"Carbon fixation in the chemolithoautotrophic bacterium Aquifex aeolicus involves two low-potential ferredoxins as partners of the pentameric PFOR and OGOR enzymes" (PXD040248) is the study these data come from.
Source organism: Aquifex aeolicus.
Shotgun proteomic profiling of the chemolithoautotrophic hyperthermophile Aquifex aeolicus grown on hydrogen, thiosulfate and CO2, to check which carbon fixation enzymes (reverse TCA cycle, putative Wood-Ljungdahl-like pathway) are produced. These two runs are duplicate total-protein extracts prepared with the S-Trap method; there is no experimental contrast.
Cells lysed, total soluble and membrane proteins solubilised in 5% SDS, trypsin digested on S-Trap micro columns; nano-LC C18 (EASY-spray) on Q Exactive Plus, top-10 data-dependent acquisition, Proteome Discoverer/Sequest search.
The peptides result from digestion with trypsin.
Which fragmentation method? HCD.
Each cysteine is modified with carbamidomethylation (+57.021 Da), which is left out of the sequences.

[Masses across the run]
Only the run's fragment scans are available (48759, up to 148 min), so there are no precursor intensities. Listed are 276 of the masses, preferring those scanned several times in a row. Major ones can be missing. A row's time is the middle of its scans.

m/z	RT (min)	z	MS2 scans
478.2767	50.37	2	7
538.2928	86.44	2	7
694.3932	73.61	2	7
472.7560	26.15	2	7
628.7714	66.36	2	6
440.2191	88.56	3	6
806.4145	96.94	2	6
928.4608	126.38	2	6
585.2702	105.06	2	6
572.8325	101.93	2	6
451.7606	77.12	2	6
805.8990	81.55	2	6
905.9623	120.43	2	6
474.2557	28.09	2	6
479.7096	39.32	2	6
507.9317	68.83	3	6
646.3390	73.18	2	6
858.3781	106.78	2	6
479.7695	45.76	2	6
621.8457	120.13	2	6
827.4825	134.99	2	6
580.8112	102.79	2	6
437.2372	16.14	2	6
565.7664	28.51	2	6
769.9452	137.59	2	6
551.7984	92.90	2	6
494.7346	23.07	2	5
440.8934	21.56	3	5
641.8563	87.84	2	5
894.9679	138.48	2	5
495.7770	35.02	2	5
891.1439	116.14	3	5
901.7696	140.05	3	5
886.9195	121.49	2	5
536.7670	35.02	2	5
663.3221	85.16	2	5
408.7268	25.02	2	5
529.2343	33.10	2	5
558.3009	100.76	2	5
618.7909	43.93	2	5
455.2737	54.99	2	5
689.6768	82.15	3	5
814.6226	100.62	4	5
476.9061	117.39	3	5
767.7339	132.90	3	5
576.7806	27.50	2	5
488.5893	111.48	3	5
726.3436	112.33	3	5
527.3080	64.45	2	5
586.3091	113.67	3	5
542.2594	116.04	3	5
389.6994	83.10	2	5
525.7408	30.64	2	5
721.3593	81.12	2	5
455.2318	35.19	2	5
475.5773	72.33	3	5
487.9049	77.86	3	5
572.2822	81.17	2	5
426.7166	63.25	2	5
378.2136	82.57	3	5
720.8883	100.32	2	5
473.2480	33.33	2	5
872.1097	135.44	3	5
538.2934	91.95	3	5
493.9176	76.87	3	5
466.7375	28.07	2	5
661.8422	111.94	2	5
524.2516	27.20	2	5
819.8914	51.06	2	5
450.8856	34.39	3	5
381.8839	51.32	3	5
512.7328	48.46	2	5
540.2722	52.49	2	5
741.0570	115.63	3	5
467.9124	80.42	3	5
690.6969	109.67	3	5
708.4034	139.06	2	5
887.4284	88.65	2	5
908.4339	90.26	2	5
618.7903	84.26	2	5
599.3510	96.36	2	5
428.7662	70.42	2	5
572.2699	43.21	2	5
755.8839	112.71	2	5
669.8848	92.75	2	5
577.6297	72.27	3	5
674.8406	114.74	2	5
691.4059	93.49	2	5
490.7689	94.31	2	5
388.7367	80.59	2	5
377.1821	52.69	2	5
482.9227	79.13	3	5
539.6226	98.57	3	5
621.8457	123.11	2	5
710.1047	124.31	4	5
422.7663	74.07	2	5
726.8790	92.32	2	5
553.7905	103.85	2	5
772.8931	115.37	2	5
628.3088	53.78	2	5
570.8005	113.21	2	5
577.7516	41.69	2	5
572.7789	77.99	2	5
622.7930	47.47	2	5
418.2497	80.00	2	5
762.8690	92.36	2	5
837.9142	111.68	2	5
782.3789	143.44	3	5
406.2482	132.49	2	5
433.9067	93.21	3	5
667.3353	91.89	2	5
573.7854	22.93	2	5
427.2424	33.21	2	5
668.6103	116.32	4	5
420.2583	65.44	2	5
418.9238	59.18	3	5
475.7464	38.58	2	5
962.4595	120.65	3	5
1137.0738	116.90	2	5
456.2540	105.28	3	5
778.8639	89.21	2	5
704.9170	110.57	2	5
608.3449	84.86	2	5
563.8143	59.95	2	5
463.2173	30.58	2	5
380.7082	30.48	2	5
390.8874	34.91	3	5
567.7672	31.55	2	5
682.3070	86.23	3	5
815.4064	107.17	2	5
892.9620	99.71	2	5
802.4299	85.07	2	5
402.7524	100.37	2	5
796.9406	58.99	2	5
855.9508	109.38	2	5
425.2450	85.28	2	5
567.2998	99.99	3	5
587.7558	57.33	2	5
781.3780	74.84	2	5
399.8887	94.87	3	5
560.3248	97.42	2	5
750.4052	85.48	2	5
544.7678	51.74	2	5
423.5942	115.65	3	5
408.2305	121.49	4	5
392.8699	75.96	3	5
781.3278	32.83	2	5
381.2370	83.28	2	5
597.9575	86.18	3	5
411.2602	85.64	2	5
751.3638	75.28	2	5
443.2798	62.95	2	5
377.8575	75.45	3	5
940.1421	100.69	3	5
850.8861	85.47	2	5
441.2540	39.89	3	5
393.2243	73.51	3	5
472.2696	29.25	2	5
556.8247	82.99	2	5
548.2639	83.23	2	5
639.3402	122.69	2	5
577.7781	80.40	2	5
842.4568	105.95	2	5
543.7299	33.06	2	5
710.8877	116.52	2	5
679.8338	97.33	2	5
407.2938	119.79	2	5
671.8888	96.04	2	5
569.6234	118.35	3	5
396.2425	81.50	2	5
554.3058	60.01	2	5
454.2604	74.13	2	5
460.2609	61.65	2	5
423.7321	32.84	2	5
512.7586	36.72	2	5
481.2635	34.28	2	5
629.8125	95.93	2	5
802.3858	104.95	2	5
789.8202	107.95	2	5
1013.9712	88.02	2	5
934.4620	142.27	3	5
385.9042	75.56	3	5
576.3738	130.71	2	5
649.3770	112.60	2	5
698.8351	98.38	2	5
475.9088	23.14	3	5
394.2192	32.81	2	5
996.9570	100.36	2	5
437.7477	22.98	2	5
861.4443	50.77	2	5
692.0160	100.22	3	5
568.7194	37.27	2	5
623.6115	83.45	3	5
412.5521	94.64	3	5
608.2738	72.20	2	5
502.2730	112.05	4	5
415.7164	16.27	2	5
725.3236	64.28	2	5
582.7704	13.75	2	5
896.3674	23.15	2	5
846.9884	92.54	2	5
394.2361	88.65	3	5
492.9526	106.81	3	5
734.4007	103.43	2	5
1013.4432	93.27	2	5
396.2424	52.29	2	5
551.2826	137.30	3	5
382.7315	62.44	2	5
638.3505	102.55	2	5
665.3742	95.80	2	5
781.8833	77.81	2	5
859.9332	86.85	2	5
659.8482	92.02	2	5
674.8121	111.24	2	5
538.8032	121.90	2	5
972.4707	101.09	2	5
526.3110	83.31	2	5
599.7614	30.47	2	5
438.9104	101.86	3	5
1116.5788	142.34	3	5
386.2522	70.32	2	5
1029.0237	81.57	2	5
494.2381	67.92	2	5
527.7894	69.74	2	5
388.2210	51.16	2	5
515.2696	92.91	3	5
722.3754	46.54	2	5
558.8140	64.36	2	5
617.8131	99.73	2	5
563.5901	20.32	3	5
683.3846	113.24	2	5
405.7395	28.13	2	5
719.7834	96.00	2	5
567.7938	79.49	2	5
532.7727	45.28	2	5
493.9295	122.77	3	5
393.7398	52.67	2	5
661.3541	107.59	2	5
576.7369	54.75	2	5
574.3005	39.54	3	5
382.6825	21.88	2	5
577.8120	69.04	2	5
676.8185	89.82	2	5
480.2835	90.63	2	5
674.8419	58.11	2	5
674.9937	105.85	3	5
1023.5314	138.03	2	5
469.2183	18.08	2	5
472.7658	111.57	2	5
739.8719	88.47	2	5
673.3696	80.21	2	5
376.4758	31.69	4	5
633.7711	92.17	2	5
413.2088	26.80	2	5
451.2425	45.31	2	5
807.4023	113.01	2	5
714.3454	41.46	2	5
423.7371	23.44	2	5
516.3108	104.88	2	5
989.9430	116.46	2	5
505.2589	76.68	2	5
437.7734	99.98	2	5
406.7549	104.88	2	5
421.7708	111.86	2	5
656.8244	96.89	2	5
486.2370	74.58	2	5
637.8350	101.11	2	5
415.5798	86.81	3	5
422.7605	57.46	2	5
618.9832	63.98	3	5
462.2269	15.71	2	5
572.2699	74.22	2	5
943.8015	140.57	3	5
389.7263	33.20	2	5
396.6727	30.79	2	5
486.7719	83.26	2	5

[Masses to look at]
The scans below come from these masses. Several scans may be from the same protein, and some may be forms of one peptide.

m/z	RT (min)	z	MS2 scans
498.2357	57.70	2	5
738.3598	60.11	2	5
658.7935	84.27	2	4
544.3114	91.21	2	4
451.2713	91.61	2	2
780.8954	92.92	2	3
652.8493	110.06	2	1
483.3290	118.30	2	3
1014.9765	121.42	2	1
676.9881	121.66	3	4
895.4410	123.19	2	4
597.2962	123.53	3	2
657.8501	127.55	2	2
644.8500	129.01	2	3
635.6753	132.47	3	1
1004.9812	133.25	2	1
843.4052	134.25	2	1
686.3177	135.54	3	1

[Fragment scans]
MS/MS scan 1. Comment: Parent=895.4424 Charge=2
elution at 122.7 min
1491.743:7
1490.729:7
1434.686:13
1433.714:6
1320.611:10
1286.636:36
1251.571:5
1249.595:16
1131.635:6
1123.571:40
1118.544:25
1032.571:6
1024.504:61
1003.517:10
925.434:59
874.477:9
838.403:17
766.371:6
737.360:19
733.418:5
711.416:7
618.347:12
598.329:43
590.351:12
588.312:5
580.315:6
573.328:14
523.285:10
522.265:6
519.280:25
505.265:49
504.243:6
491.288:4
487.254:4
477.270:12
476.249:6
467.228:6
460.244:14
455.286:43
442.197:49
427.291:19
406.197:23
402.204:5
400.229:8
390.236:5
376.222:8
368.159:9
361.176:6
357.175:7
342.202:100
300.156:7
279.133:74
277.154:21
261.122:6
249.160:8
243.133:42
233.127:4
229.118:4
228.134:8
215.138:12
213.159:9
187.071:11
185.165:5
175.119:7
Putative peptide: GELGFYVVSTGGTSPYR
Confidence: near certain, 99%
From: NADH-quinone oxidoreductase subunit C/D 1 (nuoC1, O66826)
Fragment assignments: 175.119 -> y1 | 187.071 -> b2 | 300.156 -> b3 | 357.175 -> b4 | 368.159 -> int GFY | 467.228 -> int GFYV | 476.249 -> a5 | 504.243 -> b5 | 522.265 -> y4 | 737.360 -> y7 | 766.371 -> b7 | 838.403 -> y8 | 925.434 -> y9 | 1024.504 -> y10 | 1123.571 -> y11 | 1286.636 -> y12 | 1433.714 -> y13 | 1434.686 -> b15-H2O | 1490.729 -> y14 | 1491.743 -> y14 M+1

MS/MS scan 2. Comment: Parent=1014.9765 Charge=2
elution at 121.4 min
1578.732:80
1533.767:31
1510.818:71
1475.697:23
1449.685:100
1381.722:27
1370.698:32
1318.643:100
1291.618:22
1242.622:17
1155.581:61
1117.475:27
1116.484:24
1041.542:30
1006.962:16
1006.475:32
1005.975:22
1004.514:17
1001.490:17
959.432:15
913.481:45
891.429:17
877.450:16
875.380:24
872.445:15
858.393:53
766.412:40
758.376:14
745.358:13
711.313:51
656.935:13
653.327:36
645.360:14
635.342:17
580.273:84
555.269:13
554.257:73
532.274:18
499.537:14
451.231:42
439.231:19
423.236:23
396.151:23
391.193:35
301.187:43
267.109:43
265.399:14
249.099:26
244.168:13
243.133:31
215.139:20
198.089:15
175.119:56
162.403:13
Putative peptide: LAEHEMYNQFLVYTDR
Confidence: near certain, 99%
From: NADH-quinone oxidoreductase subunit C/D 1 (nuoC1, O66826)
Fragment assignments: 175.119 -> y1 | 249.099 -> int EH-H2O | 267.109 -> int EH | 391.193 -> y3 | 396.151 -> int EHE | 423.236 -> a4 | 451.231 -> b4 | 554.257 -> y4 | 580.273 -> b5 | 653.327 -> y5 | 711.313 -> b6 | 766.412 -> y6 | 858.393 -> y13++ | 913.481 -> y7 | 1005.975 -> parent-H2O++ | 1006.475 -> parent-NH3++ | 1041.542 -> y8 | 1116.484 -> b9 | 1155.581 -> y9 | 1318.643 -> y10 | 1449.685 -> y11 | 1475.697 -> b12 | 1578.732 -> y12

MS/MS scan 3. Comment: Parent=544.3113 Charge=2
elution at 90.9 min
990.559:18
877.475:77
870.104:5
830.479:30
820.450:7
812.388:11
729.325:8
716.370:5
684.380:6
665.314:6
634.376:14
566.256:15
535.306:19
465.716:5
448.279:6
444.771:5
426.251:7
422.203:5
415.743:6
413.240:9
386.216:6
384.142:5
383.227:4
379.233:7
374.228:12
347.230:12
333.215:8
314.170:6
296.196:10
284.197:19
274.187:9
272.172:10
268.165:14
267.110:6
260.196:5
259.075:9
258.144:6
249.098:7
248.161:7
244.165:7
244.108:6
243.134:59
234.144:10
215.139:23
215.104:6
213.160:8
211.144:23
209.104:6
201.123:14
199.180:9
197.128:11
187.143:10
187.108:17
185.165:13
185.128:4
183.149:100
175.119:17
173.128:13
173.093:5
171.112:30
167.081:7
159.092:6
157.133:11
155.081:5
Putative peptide: PIGWVSTISK
Confidence: near certain, 99%
From: Uncharacterized protein aq_928 (aq_928, O67071)
Fragment assignments: 159.092 -> Imm-W | 183.149 -> a2 | 211.144 -> b2 | 234.144 -> y2 | 268.165 -> b3 | 347.230 -> y3 | 448.279 -> y4 | 535.306 -> y5 | 634.376 -> y6 | 820.450 -> y7 | 877.475 -> y8 | 990.559 -> y9

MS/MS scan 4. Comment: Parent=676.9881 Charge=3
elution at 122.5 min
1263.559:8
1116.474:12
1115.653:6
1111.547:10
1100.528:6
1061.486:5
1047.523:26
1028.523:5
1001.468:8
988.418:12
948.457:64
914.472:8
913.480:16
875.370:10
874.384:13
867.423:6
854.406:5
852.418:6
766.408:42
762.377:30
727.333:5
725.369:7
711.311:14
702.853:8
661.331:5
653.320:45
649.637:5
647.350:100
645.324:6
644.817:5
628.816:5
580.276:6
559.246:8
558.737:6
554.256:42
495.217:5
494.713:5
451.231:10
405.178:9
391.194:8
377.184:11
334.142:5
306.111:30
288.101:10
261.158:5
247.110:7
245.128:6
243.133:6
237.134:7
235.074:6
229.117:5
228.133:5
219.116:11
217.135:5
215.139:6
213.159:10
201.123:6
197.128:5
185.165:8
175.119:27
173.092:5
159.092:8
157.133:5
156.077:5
The same neutral mass as scan 2, at another charge. The peaks in common include scan 2's b6, b9, y1, y3, y4, y5, y6 and y7.
Putative peptide: LAEHEMYNQFLVYTDR
Confidence: near certain, 99%
From: NADH-quinone oxidoreductase subunit C/D 1 (nuoC1, O66826)
Fragment assignments: 157.133 -> a2 | 175.119 -> y1 | 391.194 -> y3 | 451.231 -> b4 | 494.713 -> b8++ | 495.217 -> b8++ M+1 | 554.256 -> y4 | 558.737 -> b9++ | 580.276 -> b5 | 653.320 -> y5 | 711.311 -> b6 | 766.408 -> y6 | 874.384 -> b7 | 913.480 -> y7 | 988.418 -> b8 | 1116.474 -> b9 | 1263.559 -> b10

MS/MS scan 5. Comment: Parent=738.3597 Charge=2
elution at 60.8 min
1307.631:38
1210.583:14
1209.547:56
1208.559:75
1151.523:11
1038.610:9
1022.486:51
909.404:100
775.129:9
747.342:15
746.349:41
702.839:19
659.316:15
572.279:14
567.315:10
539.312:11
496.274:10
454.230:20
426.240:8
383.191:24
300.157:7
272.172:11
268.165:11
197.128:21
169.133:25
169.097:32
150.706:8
Putative peptide: APVGEIYSSGENPR
Confidence: near certain, 99%
From: NADH-quinone oxidoreductase subunit C/D 1 (nuoC1, O66826)
Fragment assignments: 169.097 -> b2 | 169.133 -> int PV-CO | 197.128 -> int PV | 268.165 -> b3 | 272.172 -> y2 | 300.157 -> int GEI | 383.191 -> int PVGE | 454.230 -> b5 | 496.274 -> int PVGEI | 567.315 -> b6 | 572.279 -> y5 | 659.316 -> y6 | 702.839 -> y13++ | 746.349 -> y7 | 909.404 -> y8 | 1022.486 -> y9 | 1151.523 -> y10 | 1208.559 -> y11 | 1307.631 -> y12

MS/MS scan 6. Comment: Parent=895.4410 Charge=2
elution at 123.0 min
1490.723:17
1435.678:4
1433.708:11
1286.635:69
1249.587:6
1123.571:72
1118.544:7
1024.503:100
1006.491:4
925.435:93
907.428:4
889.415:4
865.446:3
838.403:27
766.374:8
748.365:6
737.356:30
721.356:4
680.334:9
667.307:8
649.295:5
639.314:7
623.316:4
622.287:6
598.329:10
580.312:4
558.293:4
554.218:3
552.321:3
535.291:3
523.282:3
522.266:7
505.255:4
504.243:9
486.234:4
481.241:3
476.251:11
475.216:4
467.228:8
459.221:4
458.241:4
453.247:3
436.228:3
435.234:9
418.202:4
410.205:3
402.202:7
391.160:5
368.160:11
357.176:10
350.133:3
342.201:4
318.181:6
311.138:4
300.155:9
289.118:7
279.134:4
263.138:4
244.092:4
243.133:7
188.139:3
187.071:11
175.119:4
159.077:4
The same precursor as scan 1 and at about the same time. The peaks in common include scan 1's y7, y8, y9, y10, y11, y12, y13 and y14.
Putative peptide: GELGFYVVSTGGTSPYR
Confidence: near certain, 99%
From: NADH-quinone oxidoreductase subunit C/D 1 (nuoC1, O66826)
Fragment assignments: 159.077 -> a2 | 175.119 -> y1 | 187.071 -> b2 | 243.133 -> int EL | 263.138 -> int YV | 300.155 -> b3 | 311.138 -> int FY | 318.181 -> int LGF | 357.176 -> b4 | 368.160 -> int GFY | 410.205 -> int FYV | 435.234 -> y3 | 467.228 -> int GFYV | 476.251 -> a5 | 481.241 -> int LGFY | 486.234 -> b5-H2O | 504.243 -> b5 | 522.266 -> y4 | 623.316 -> y5 | 639.314 -> a6 | 649.295 -> b6-H2O | 667.307 -> b6 | 680.334 -> y6 | 737.356 -> y7 | 748.365 -> b7-H2O | 766.374 -> b7 | 838.403 -> y8 | 865.446 -> b8 | 907.428 -> y9-H2O | 925.435 -> y9 | 1006.491 -> y10-H2O | 1024.503 -> y10 | 1123.571 -> y11 | 1286.635 -> y12 | 1433.708 -> y13 | 1490.723 -> y14

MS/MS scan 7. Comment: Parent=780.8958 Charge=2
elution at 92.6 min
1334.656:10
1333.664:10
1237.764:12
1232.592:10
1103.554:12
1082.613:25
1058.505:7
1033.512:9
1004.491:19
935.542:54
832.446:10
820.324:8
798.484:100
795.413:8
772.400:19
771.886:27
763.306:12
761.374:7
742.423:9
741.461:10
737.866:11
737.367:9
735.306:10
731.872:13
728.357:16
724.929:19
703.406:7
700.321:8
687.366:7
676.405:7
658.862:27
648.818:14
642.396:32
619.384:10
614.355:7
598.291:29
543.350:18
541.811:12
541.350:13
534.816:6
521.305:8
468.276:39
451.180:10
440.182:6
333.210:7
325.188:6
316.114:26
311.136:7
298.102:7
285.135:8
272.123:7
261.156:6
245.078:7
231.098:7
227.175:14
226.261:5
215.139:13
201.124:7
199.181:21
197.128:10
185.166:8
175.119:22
Putative peptide: EDAYFHGVTGPVIR
Confidence: near certain, 99%
From: NADH-quinone oxidoreductase subunit C/D 1 (nuoC1, O66826)
Fragment assignments: 175.119 -> y1 | 197.128 -> int PV | 201.124 -> int VT | 245.078 -> b2 | 285.135 -> int FH | 298.102 -> b3-H2O | 316.114 -> b3 | 468.276 -> y9++ | 541.350 -> y5 | 541.811 -> y10++ | 642.396 -> y6 | 658.862 -> y12++ | 741.461 -> y7 | 763.306 -> b6 | 771.886 -> parent-H2O++ | 798.484 -> y8 | 820.324 -> b7 | 935.542 -> y9 | 1082.613 -> y10

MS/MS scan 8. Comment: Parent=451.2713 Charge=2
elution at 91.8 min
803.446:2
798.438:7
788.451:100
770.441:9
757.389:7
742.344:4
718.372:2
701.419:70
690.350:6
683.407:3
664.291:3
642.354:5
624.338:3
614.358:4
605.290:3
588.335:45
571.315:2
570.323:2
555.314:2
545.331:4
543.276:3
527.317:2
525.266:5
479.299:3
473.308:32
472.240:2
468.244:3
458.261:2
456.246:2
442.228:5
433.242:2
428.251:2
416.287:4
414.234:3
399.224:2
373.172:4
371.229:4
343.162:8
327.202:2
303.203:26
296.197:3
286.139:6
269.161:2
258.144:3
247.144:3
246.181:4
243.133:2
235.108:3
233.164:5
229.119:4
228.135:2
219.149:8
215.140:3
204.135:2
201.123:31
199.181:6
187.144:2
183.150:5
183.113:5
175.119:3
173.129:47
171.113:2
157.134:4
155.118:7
Putative peptide: LSLDGIGVK
Confidence: near certain, 99%
From: NADH-quinone oxidoreductase subunit C/D 1 (nuoC1, O66826)
Fragment assignments: 171.113 -> int GI | 173.129 -> a2 | 183.113 -> b2-H2O | 201.123 -> b2 | 228.135 -> int GIG | 229.119 -> int LD | 246.181 -> y2 | 286.139 -> int LDG | 296.197 -> b3-H2O | 303.203 -> y3 | 327.202 -> int GIGV | 343.162 -> int DGIG | 373.172 -> int SLDG | 399.224 -> int LDGI | 416.287 -> y4 | 468.244 -> b5-H2O | 473.308 -> y5 | 570.323 -> y6-H2O | 588.335 -> y6 | 683.407 -> y7-H2O | 701.419 -> y7 | 770.441 -> y8-H2O | 788.451 -> y8

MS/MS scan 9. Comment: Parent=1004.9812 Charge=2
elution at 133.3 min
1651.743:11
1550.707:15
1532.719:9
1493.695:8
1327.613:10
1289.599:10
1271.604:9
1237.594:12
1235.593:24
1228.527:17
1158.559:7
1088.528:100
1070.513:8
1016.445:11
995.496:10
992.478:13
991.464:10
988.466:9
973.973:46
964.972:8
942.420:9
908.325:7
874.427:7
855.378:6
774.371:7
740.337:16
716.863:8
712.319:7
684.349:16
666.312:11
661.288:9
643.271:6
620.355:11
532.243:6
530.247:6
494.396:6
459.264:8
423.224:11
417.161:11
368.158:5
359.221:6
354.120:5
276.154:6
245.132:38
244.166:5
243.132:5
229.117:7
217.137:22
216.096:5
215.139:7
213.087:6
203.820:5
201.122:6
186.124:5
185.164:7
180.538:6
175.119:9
Putative peptide: MLITGEEFPPEVNEFEK
Confidence: near certain, 99%
From: Uncharacterized protein aq_928 (aq_928, O67071)
Fragment assignments: 201.122 -> int EV-CO | 215.139 -> int IT | 217.137 -> a2 | 229.117 -> int EV | 245.132 -> b2 | 276.154 -> y2 | 417.161 -> int TGEE | 423.224 -> y3 | 459.264 -> b4 | 666.312 -> y5 | 774.371 -> b7 | 991.464 -> y8 | 1070.513 -> y9-H2O | 1088.528 -> y9 | 1235.593 -> y10 | 1493.695 -> y12 | 1550.707 -> y13 | 1651.743 -> y14

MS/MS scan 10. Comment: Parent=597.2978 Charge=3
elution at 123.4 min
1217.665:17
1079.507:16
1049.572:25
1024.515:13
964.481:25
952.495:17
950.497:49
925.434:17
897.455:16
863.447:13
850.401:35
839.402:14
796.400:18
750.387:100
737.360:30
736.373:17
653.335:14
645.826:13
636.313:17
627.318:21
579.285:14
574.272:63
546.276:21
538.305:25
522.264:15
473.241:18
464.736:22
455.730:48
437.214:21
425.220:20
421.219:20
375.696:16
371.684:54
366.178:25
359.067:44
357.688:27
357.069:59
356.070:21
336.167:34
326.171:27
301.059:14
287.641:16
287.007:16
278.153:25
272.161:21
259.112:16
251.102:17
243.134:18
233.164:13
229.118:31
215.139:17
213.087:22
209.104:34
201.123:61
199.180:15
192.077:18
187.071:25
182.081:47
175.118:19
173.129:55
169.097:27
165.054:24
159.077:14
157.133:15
Same neutral mass as scan 1, in a different charge state. The peaks in common include scan 1's b2, y1, y4, y7, y9 and y10.
Putative peptide: GELGFYVVSTGGTSPYR
Confidence: very likely, 90%
From: NADH-quinone oxidoreductase subunit C/D 1 (nuoC1, O66826)
Fragment assignments: 159.077 -> a2 | 175.118 -> y1 | 187.071 -> b2 | 272.161 -> a3 | 522.264 -> y4 | 737.360 -> y7 | 925.434 -> y9 | 952.495 -> b9 | 1024.515 -> y10
Likely co-fragmented peptide: AHDIHPAVSIPDLFMK, charge 3, m/z 597.65; its peaks: 209.104 -> b2 | 278.153 -> y2 | 425.220 -> y3 | 437.214 -> b4 | 538.305 -> y4 | 574.272 -> b5 | 653.335 -> y5 | 750.387 -> y6 | 950.497 -> y8 | 1049.572 -> y9 | 1217.665 -> y11

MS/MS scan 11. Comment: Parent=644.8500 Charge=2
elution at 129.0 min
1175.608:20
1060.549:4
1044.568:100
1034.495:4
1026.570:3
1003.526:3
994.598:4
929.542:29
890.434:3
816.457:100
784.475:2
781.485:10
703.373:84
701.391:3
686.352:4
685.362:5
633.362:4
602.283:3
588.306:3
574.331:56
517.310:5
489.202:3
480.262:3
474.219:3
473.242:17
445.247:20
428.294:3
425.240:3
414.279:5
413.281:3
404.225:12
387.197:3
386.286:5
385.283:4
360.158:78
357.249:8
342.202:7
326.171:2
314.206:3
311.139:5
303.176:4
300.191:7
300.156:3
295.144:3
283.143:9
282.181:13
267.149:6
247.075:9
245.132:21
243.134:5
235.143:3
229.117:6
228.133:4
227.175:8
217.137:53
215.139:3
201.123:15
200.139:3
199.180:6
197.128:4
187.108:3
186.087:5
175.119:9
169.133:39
Putative peptide: IMDIIEGITGAR
Confidence: near certain, 99%
From: NADH-quinone oxidoreductase subunit C/D 1 (nuoC1, O66826)
Fragment assignments: 175.119 -> y1 | 197.128 -> int IT-H2O | 199.180 -> int II-CO | 201.123 -> int DI-CO | 215.139 -> int IT | 217.137 -> a2 | 227.175 -> int II | 229.117 -> int DI | 243.134 -> int IE | 245.132 -> b2 | 247.075 -> int MD | 300.156 -> int IEG | 303.176 -> y3 | 342.202 -> int DII | 360.158 -> b3 | 387.197 -> y4-NH3 | 404.225 -> y4 | 445.247 -> a4 | 473.242 -> b4 | 517.310 -> y5 | 574.331 -> y6 | 588.306 -> y11++ | 685.362 -> y7-H2O | 686.352 -> y7-NH3 | 703.373 -> y7 | 816.457 -> y8 | 929.542 -> y9 | 1044.568 -> y10 | 1175.608 -> y11

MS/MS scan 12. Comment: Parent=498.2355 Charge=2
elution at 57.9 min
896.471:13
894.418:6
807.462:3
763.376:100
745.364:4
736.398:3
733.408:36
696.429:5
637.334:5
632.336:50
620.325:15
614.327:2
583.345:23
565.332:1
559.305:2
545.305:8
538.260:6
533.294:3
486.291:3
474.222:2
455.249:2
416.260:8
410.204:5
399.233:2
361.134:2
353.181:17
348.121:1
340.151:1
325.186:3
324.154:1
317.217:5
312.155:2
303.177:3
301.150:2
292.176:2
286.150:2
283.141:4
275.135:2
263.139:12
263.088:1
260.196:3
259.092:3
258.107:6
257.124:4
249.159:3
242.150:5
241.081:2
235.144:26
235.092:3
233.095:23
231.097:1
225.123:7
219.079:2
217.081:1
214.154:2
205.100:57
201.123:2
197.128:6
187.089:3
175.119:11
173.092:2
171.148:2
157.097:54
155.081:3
Putative peptide: TMMSELQR
Confidence: near certain, 99%
From: NADH-quinone oxidoreductase subunit C/D 1 (nuoC1, O66826)
Fragment assignments: 175.119 -> y1 | 205.100 -> a2 | 214.154 -> int LQ-CO | 217.081 -> int SE | 219.079 -> int MS | 233.095 -> b2 | 235.092 -> int MM-CO | 242.150 -> int LQ | 263.088 -> int MM | 286.150 -> y2-NH3 | 303.177 -> y2 | 348.121 -> int MSE | 399.233 -> y3-NH3 | 416.260 -> y3 | 545.305 -> y4 | 614.327 -> y5-H2O | 632.336 -> y5 | 745.364 -> y6-H2O | 763.376 -> y6 | 894.418 -> y7

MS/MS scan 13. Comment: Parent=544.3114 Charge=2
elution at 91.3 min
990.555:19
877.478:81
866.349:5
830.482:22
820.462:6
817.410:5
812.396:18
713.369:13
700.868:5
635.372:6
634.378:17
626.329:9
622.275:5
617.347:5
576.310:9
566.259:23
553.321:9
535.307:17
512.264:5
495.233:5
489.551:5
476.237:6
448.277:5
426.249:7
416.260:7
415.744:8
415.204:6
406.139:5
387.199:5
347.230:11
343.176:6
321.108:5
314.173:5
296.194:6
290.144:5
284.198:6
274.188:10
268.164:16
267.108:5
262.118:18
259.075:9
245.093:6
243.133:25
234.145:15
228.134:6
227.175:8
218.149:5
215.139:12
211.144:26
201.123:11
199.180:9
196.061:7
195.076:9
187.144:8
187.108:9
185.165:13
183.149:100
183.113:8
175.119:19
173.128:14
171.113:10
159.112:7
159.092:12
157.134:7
Same precursor as scan 3 and at about the same time. The peaks in common include that scan's y2, y3, y4, y5, y6, y7, y8 and y9.
Putative peptide: PIGWVSTISK
Confidence: near certain, 99%
From: Uncharacterized protein aq_928 (aq_928, O67071)
Fragment assignments: 159.092 -> Imm-W | 159.112 -> int VS-CO | 171.113 -> int IG | 173.128 -> int IS-CO | 183.113 -> int IS-H2O | 183.149 -> a2 | 187.108 -> int VS | 187.144 -> int TI-CO | 201.123 -> int IS | 211.144 -> b2 | 215.139 -> int TI | 234.145 -> y2 | 268.164 -> b3 | 343.176 -> int GWV | 347.230 -> y3 | 448.277 -> y4 | 535.307 -> y5 | 553.321 -> b5 | 617.347 -> y6-NH3 | 634.378 -> y6 | 820.462 -> y7 | 877.478 -> y8 | 990.555 -> y9

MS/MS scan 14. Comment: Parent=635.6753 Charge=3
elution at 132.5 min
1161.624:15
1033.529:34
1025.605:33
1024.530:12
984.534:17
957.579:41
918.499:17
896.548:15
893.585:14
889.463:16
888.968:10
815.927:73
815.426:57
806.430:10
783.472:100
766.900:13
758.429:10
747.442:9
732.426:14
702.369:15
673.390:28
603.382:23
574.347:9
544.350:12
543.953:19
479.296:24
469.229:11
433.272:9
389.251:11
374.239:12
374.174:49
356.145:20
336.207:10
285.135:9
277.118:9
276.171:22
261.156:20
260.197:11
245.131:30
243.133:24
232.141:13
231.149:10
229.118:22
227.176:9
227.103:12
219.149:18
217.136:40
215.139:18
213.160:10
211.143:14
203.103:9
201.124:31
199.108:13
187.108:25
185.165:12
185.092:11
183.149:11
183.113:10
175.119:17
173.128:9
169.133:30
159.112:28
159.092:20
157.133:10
Putative peptide: KFPEELKDWETILTR
Confidence: near certain, 99%
From: NADH-quinone oxidoreductase subunit C/D 1 (nuoC1, O66826)
Fragment assignments: 159.092 -> Imm-W | 175.119 -> y1 | 276.171 -> b2 | 356.145 -> int PEE | 389.251 -> y3 | 469.229 -> int PEEL | 543.953 -> y13+++ | 603.382 -> y5 | 702.369 -> y11++ | 732.426 -> y6 | 766.900 -> y12++ | 806.430 -> b13-H2O++ | 815.426 -> b13++ | 815.927 -> b13++ M+1 | 888.968 -> y14++ | 889.463 -> y14++ M+1 | 918.499 -> y7 | 1033.529 -> y8 | 1161.624 -> y9

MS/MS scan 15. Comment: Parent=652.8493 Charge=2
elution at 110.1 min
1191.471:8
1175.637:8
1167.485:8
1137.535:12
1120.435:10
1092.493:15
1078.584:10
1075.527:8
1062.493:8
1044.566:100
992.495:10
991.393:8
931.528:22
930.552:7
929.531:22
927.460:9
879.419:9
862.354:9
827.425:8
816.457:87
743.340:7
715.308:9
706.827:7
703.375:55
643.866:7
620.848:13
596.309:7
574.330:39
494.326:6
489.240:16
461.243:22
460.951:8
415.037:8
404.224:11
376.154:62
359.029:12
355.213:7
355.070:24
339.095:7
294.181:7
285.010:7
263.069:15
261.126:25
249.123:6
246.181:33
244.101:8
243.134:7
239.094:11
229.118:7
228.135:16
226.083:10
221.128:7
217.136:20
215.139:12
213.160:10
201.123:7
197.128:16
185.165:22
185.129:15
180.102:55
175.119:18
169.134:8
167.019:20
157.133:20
Compared with scan 11, the neutral mass is about 16.00 Da heavier. The peaks in common include scan 11's y1, y4, y6, y7, y8, y9 and y10. Moved by the same mass, divided by the ion's charge: that scan's b2 to 261.126, b3 to 376.154, b4 to 489.240, y11++ to 596.309.
Putative peptide: IM[Oxidation]DIIEGITGAR
Confidence: near certain, 99%
From: NADH-quinone oxidoreductase subunit C/D 1 (nuoC1, O66826)
Fragment assignments: 175.119 -> y1 | 197.128 -> b2-CH4SO | 201.123 -> int DI-CO | 215.139 -> int IT | 229.118 -> int DI | 243.134 -> int IE | 261.126 -> b2 | 263.069 -> int M[Oxidation]D | 376.154 -> b3 | 404.224 -> y4 | 461.243 -> a4 | 489.240 -> b4 | 574.330 -> y6 | 596.309 -> y11++ | 620.848 -> parent-CH4SO++ | 703.375 -> y7 | 816.457 -> y8 | 929.531 -> y9 | 1044.566 -> y10

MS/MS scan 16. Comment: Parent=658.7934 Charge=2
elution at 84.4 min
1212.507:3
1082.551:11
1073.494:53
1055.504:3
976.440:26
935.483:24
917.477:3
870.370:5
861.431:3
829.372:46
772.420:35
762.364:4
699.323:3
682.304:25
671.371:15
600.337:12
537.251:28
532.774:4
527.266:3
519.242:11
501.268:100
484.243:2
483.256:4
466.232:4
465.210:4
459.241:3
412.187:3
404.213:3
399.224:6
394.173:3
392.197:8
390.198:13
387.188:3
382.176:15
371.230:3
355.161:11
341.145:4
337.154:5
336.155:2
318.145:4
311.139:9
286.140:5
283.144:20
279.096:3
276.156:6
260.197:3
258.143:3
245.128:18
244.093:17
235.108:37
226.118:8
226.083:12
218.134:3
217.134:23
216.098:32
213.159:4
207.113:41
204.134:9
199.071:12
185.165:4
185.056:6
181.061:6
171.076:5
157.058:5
Putative peptide: NEPFFYEGEGK
Confidence: near certain, 99%
From: NADH-quinone oxidoreductase subunit C/D 1 (nuoC1, O66826)
Fragment assignments: 204.134 -> y2 | 216.098 -> a2 | 226.083 -> b2-H2O | 244.093 -> b2 | 341.145 -> b3 | 390.198 -> y4 | 392.197 -> int PFF | 519.242 -> y5 | 537.251 -> y9++ | 682.304 -> y6 | 829.372 -> y7 | 976.440 -> y8 | 1073.494 -> y9
Likely co-fragmented peptide: AYFYTAVPQEK, charge 2, m/z 658.83; its peaks: 235.108 -> b2 | 276.156 -> y2 | 382.176 -> b3 | 404.213 -> y3 | 501.268 -> y4 | 600.337 -> y5 | 671.371 -> y6 | 772.420 -> y7 | 935.483 -> y8 | 1082.551 -> y9

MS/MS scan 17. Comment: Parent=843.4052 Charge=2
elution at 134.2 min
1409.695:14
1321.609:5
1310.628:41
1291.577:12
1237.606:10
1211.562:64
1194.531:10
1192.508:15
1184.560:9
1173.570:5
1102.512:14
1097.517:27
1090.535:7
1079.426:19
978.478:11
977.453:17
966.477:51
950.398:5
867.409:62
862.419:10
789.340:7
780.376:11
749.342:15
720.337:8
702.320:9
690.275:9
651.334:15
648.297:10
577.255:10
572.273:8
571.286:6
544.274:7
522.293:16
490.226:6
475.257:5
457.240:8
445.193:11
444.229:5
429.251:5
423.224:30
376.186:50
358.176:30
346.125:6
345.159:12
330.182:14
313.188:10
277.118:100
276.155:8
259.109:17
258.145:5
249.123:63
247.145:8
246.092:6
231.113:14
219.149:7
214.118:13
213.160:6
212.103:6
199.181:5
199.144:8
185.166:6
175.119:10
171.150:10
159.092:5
Putative peptide: EFVVNMVSEEVFEK
Confidence: near certain, 99%
From: Uncharacterized protein aq_928 (aq_928, O67071)
Fragment assignments: 171.150 -> int VV-CO | 199.144 -> int VV | 214.118 -> int VN | 219.149 -> int FV-CO | 246.092 -> int NM | 247.145 -> int FV | 249.123 -> a2 | 258.145 -> y2-H2O | 259.109 -> b2-H2O | 276.155 -> y2 | 277.118 -> b2 | 313.188 -> int VVN | 345.159 -> int VNM | 346.125 -> int SEE | 358.176 -> b3-H2O | 376.186 -> b3 | 423.224 -> y3 | 444.229 -> int VVNM | 445.193 -> int VSEE | 457.240 -> b4-H2O | 475.257 -> b4 | 522.293 -> y4 | 571.286 -> b5-H2O | 572.273 -> b5-NH3 | 651.334 -> y5 | 720.337 -> b6 | 780.376 -> y6 | 867.409 -> y7 | 966.477 -> y8 | 1097.517 -> y9 | 1194.531 -> y10-NH3 | 1211.562 -> y10 | 1310.628 -> y11 | 1409.695 -> y12

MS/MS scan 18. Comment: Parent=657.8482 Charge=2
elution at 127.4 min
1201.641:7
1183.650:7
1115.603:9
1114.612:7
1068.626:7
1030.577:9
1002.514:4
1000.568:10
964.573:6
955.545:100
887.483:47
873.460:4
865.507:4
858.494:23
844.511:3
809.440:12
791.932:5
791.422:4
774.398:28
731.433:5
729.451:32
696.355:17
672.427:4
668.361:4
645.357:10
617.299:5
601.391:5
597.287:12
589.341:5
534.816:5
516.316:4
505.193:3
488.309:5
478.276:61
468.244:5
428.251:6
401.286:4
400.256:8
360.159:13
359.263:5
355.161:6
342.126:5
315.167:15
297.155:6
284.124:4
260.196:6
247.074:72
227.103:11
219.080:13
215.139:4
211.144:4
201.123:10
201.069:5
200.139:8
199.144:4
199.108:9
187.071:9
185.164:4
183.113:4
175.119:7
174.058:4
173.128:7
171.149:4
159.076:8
Putative peptide: MDLPEGALEVIK
Confidence: very likely, 90%
From: NADH-quinone oxidoreductase subunit C/D 1 (nuoC1, O66826)
Fragment assignments: 159.076 -> int EG-CO | 187.071 -> int EG | 199.108 -> int PE-CO | 211.144 -> int LP | 219.080 -> a2 | 227.103 -> int PE | 247.074 -> b2 | 260.196 -> y2 | 284.124 -> int PEG | 355.161 -> int PEGA | 359.263 -> y3 | 360.159 -> b3 | 468.244 -> int PEGAL | 478.276 -> y9++ | 488.309 -> y4 | 534.816 -> y10++ | 597.287 -> int PEGALE | 601.391 -> y5 | 672.427 -> y6 | 729.451 -> y7 | 858.494 -> y8 | 955.545 -> y9 | 1068.626 -> y10 | 1183.650 -> y11

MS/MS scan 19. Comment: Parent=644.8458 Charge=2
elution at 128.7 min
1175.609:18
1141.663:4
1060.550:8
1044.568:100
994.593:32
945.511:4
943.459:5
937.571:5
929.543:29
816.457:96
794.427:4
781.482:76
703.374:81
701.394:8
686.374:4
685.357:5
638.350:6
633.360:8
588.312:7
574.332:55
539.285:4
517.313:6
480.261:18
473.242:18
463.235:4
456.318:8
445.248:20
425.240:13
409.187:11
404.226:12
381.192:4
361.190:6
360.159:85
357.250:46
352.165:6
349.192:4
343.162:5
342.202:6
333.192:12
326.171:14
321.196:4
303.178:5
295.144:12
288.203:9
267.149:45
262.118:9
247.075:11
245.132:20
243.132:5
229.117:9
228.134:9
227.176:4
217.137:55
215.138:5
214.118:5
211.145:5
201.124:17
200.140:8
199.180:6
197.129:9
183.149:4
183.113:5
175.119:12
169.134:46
The same precursor as scan 11 and at about the same time. Recurring here: that scan's y5, y6, y7, y8, y9, y10, y11 and y11++.
Putative peptide: IMDIIEGITGAR
Confidence: very likely, 90%
From: NADH-quinone oxidoreductase subunit C/D 1 (nuoC1, O66826)
Fragment assignments: 175.119 -> y1 | 197.129 -> int IT-H2O | 199.180 -> int II-CO | 201.124 -> int DI-CO | 215.138 -> int IT | 217.137 -> a2 | 227.176 -> int II | 229.117 -> int DI | 243.132 -> int IE | 245.132 -> b2 | 247.075 -> int MD | 303.178 -> y3 | 342.202 -> int DII | 360.159 -> b3 | 404.226 -> y4 | 445.248 -> a4 | 473.242 -> b4 | 517.313 -> y5 | 574.332 -> y6 | 588.312 -> y11++ | 685.357 -> y7-H2O | 703.374 -> y7 | 816.457 -> y8 | 929.543 -> y9 | 1044.568 -> y10 | 1175.609 -> y11

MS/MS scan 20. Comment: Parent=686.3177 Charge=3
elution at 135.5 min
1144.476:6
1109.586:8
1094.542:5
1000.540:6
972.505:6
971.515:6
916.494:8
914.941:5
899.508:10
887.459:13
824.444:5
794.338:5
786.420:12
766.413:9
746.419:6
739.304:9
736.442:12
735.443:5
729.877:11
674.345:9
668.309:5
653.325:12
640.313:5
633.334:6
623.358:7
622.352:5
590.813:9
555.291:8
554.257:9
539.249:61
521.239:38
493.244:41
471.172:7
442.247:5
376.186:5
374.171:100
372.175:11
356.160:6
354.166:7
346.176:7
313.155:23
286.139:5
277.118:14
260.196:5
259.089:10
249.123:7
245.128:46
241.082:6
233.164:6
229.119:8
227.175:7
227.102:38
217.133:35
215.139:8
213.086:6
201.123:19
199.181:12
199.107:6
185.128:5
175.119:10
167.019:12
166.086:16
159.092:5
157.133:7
Putative peptide: unknown

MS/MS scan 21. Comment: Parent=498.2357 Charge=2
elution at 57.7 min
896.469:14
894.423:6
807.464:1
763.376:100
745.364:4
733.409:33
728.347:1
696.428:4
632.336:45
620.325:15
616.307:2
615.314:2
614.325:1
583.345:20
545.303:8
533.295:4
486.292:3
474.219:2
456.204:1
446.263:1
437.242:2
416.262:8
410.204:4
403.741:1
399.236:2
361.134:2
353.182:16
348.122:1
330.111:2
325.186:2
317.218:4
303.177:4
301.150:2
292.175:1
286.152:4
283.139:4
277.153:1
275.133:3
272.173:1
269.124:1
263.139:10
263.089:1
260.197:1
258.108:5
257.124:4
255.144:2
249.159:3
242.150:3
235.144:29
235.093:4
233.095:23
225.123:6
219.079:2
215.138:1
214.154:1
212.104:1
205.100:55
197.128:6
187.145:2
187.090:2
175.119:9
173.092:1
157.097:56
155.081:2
The same precursor as scan 12 and at about the same time. Recurring here: scan 12's b2, y1, y2, y3, y4, y5, y6 and y7.
Putative peptide: TMMSELQR
Confidence: near certain, 99%
From: NADH-quinone oxidoreductase subunit C/D 1 (nuoC1, O66826)
Fragment assignments: 175.119 -> y1 | 205.100 -> a2 | 214.154 -> int LQ-CO | 219.079 -> int MS | 233.095 -> b2 | 235.093 -> int MM-CO | 242.150 -> int LQ | 263.089 -> int MM | 286.152 -> y2-NH3 | 303.177 -> y2 | 330.111 -> int MSE-H2O | 348.122 -> int MSE | 399.236 -> y3-NH3 | 416.262 -> y3 | 545.303 -> y4 | 614.325 -> y5-H2O | 615.314 -> y5-NH3 | 632.336 -> y5 | 745.364 -> y6-H2O | 763.376 -> y6 | 894.423 -> y7
Likely co-fragmented peptide: ATQLPPELK, charge 2, m/z 498.79; its peaks: 173.092 -> b2 | 260.197 -> y2 | 301.150 -> b3 | 486.292 -> y4 | 583.345 -> y5 | 696.428 -> y6

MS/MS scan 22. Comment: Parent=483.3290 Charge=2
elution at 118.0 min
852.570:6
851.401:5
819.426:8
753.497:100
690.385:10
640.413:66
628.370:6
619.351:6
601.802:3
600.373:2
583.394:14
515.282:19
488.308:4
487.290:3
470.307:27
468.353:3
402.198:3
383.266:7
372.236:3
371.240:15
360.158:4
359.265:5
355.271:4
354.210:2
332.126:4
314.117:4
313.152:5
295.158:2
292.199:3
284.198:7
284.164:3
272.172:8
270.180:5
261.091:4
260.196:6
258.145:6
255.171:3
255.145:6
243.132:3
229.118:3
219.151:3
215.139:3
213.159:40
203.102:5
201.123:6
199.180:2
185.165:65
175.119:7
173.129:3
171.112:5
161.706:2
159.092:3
Putative peptide: LVLGLVVPR
Confidence: near certain, 99%
From: Uncharacterized protein aq_928 (aq_928, O67071)
Fragment assignments: 171.112 -> int LG | 175.119 -> y1 | 185.165 -> a2 | 213.159 -> b2 | 255.145 -> y2-NH3 | 270.180 -> int VLG | 272.172 -> y2 | 284.198 -> int LGL | 292.199 -> y5++ | 354.210 -> y3-NH3 | 355.271 -> a4 | 371.240 -> y3 | 383.266 -> b4 | 470.307 -> y4 | 583.394 -> y5 | 640.413 -> y6 | 753.497 -> y7 | 852.570 -> y8

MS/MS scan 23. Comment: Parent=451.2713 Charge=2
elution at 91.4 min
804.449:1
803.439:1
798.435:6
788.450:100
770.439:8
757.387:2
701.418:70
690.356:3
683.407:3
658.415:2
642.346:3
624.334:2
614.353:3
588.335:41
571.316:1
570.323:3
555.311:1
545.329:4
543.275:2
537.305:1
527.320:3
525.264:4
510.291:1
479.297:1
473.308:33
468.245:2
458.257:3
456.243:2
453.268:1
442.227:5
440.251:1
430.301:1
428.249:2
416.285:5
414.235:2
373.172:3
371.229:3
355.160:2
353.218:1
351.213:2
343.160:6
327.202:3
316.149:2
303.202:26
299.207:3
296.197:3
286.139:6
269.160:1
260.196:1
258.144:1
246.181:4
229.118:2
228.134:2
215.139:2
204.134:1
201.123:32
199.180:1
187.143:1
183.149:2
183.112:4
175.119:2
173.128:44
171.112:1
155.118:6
The same precursor as scan 8 and at about the same time. The peaks in common include that scan's b2, y2, y3, y4, y5, y6, y7 and y8.
Putative peptide: LSLDGIGVK
Confidence: near certain, 99%
From: NADH-quinone oxidoreductase subunit C/D 1 (nuoC1, O66826)
Fragment assignments: 171.112 -> int GI | 173.128 -> a2 | 183.112 -> b2-H2O | 201.123 -> b2 | 228.134 -> int GIG | 229.118 -> int LD | 246.181 -> y2 | 286.139 -> int LDG | 296.197 -> b3-H2O | 303.202 -> y3 | 316.149 -> int SLD | 327.202 -> int GIGV | 343.160 -> int DGIG | 351.213 -> y7++ | 373.172 -> int SLDG | 416.285 -> y4 | 468.245 -> b5-H2O | 473.308 -> y5 | 570.323 -> y6-H2O | 588.335 -> y6 | 683.407 -> y7-H2O | 701.418 -> y7 | 770.439 -> y8-H2O | 788.450 -> y8

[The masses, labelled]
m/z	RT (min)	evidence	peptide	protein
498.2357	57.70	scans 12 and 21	TMMSELQR	nuoC1
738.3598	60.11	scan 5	APVGEIYSSGENPR	nuoC1
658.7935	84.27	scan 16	NEPFFYEGEGK	nuoC1
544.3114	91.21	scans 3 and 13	PIGWVSTISK	aq_928
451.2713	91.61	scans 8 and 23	LSLDGIGVK	nuoC1
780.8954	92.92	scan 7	EDAYFHGVTGPVIR	nuoC1
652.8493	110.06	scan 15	IM[Oxidation]DIIEGITGAR	nuoC1
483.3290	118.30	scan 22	LVLGLVVPR	aq_928
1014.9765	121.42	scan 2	LAEHEMYNQFLVYTDR	nuoC1
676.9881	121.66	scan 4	LAEHEMYNQFLVYTDR	nuoC1
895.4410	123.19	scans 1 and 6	GELGFYVVSTGGTSPYR	nuoC1
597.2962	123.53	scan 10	GELGFYVVSTGGTSPYR	nuoC1
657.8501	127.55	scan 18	MDLPEGALEVIK	nuoC1
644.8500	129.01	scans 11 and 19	IMDIIEGITGAR	nuoC1
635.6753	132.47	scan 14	KFPEELKDWETILTR	nuoC1
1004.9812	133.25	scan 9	MLITGEEFPPEVNEFEK	aq_928
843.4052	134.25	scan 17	EFVVNMVSEEVFEK	aq_928
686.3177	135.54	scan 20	no label	-

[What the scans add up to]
- Scans 1, 2, 4, 5, 6, 7, 8, 10, 11, 12, 14, 15, 16, 18, 19, 21 and 23: 10 peptides of NADH-quinone oxidoreductase subunit C/D 1 (nuoC1, O66826). These scans cover residues 262-277, 313-320, 351-362, 375-386, 391-405, 422-435, 498-508 and 512-551 of its 593 residues.
- Scans 3, 9, 13, 17 and 22: 4 peptides of Uncharacterized protein aq_928 (aq_928, O67071). These scans cover residues 16-34 and 80-110 of its 196 residues.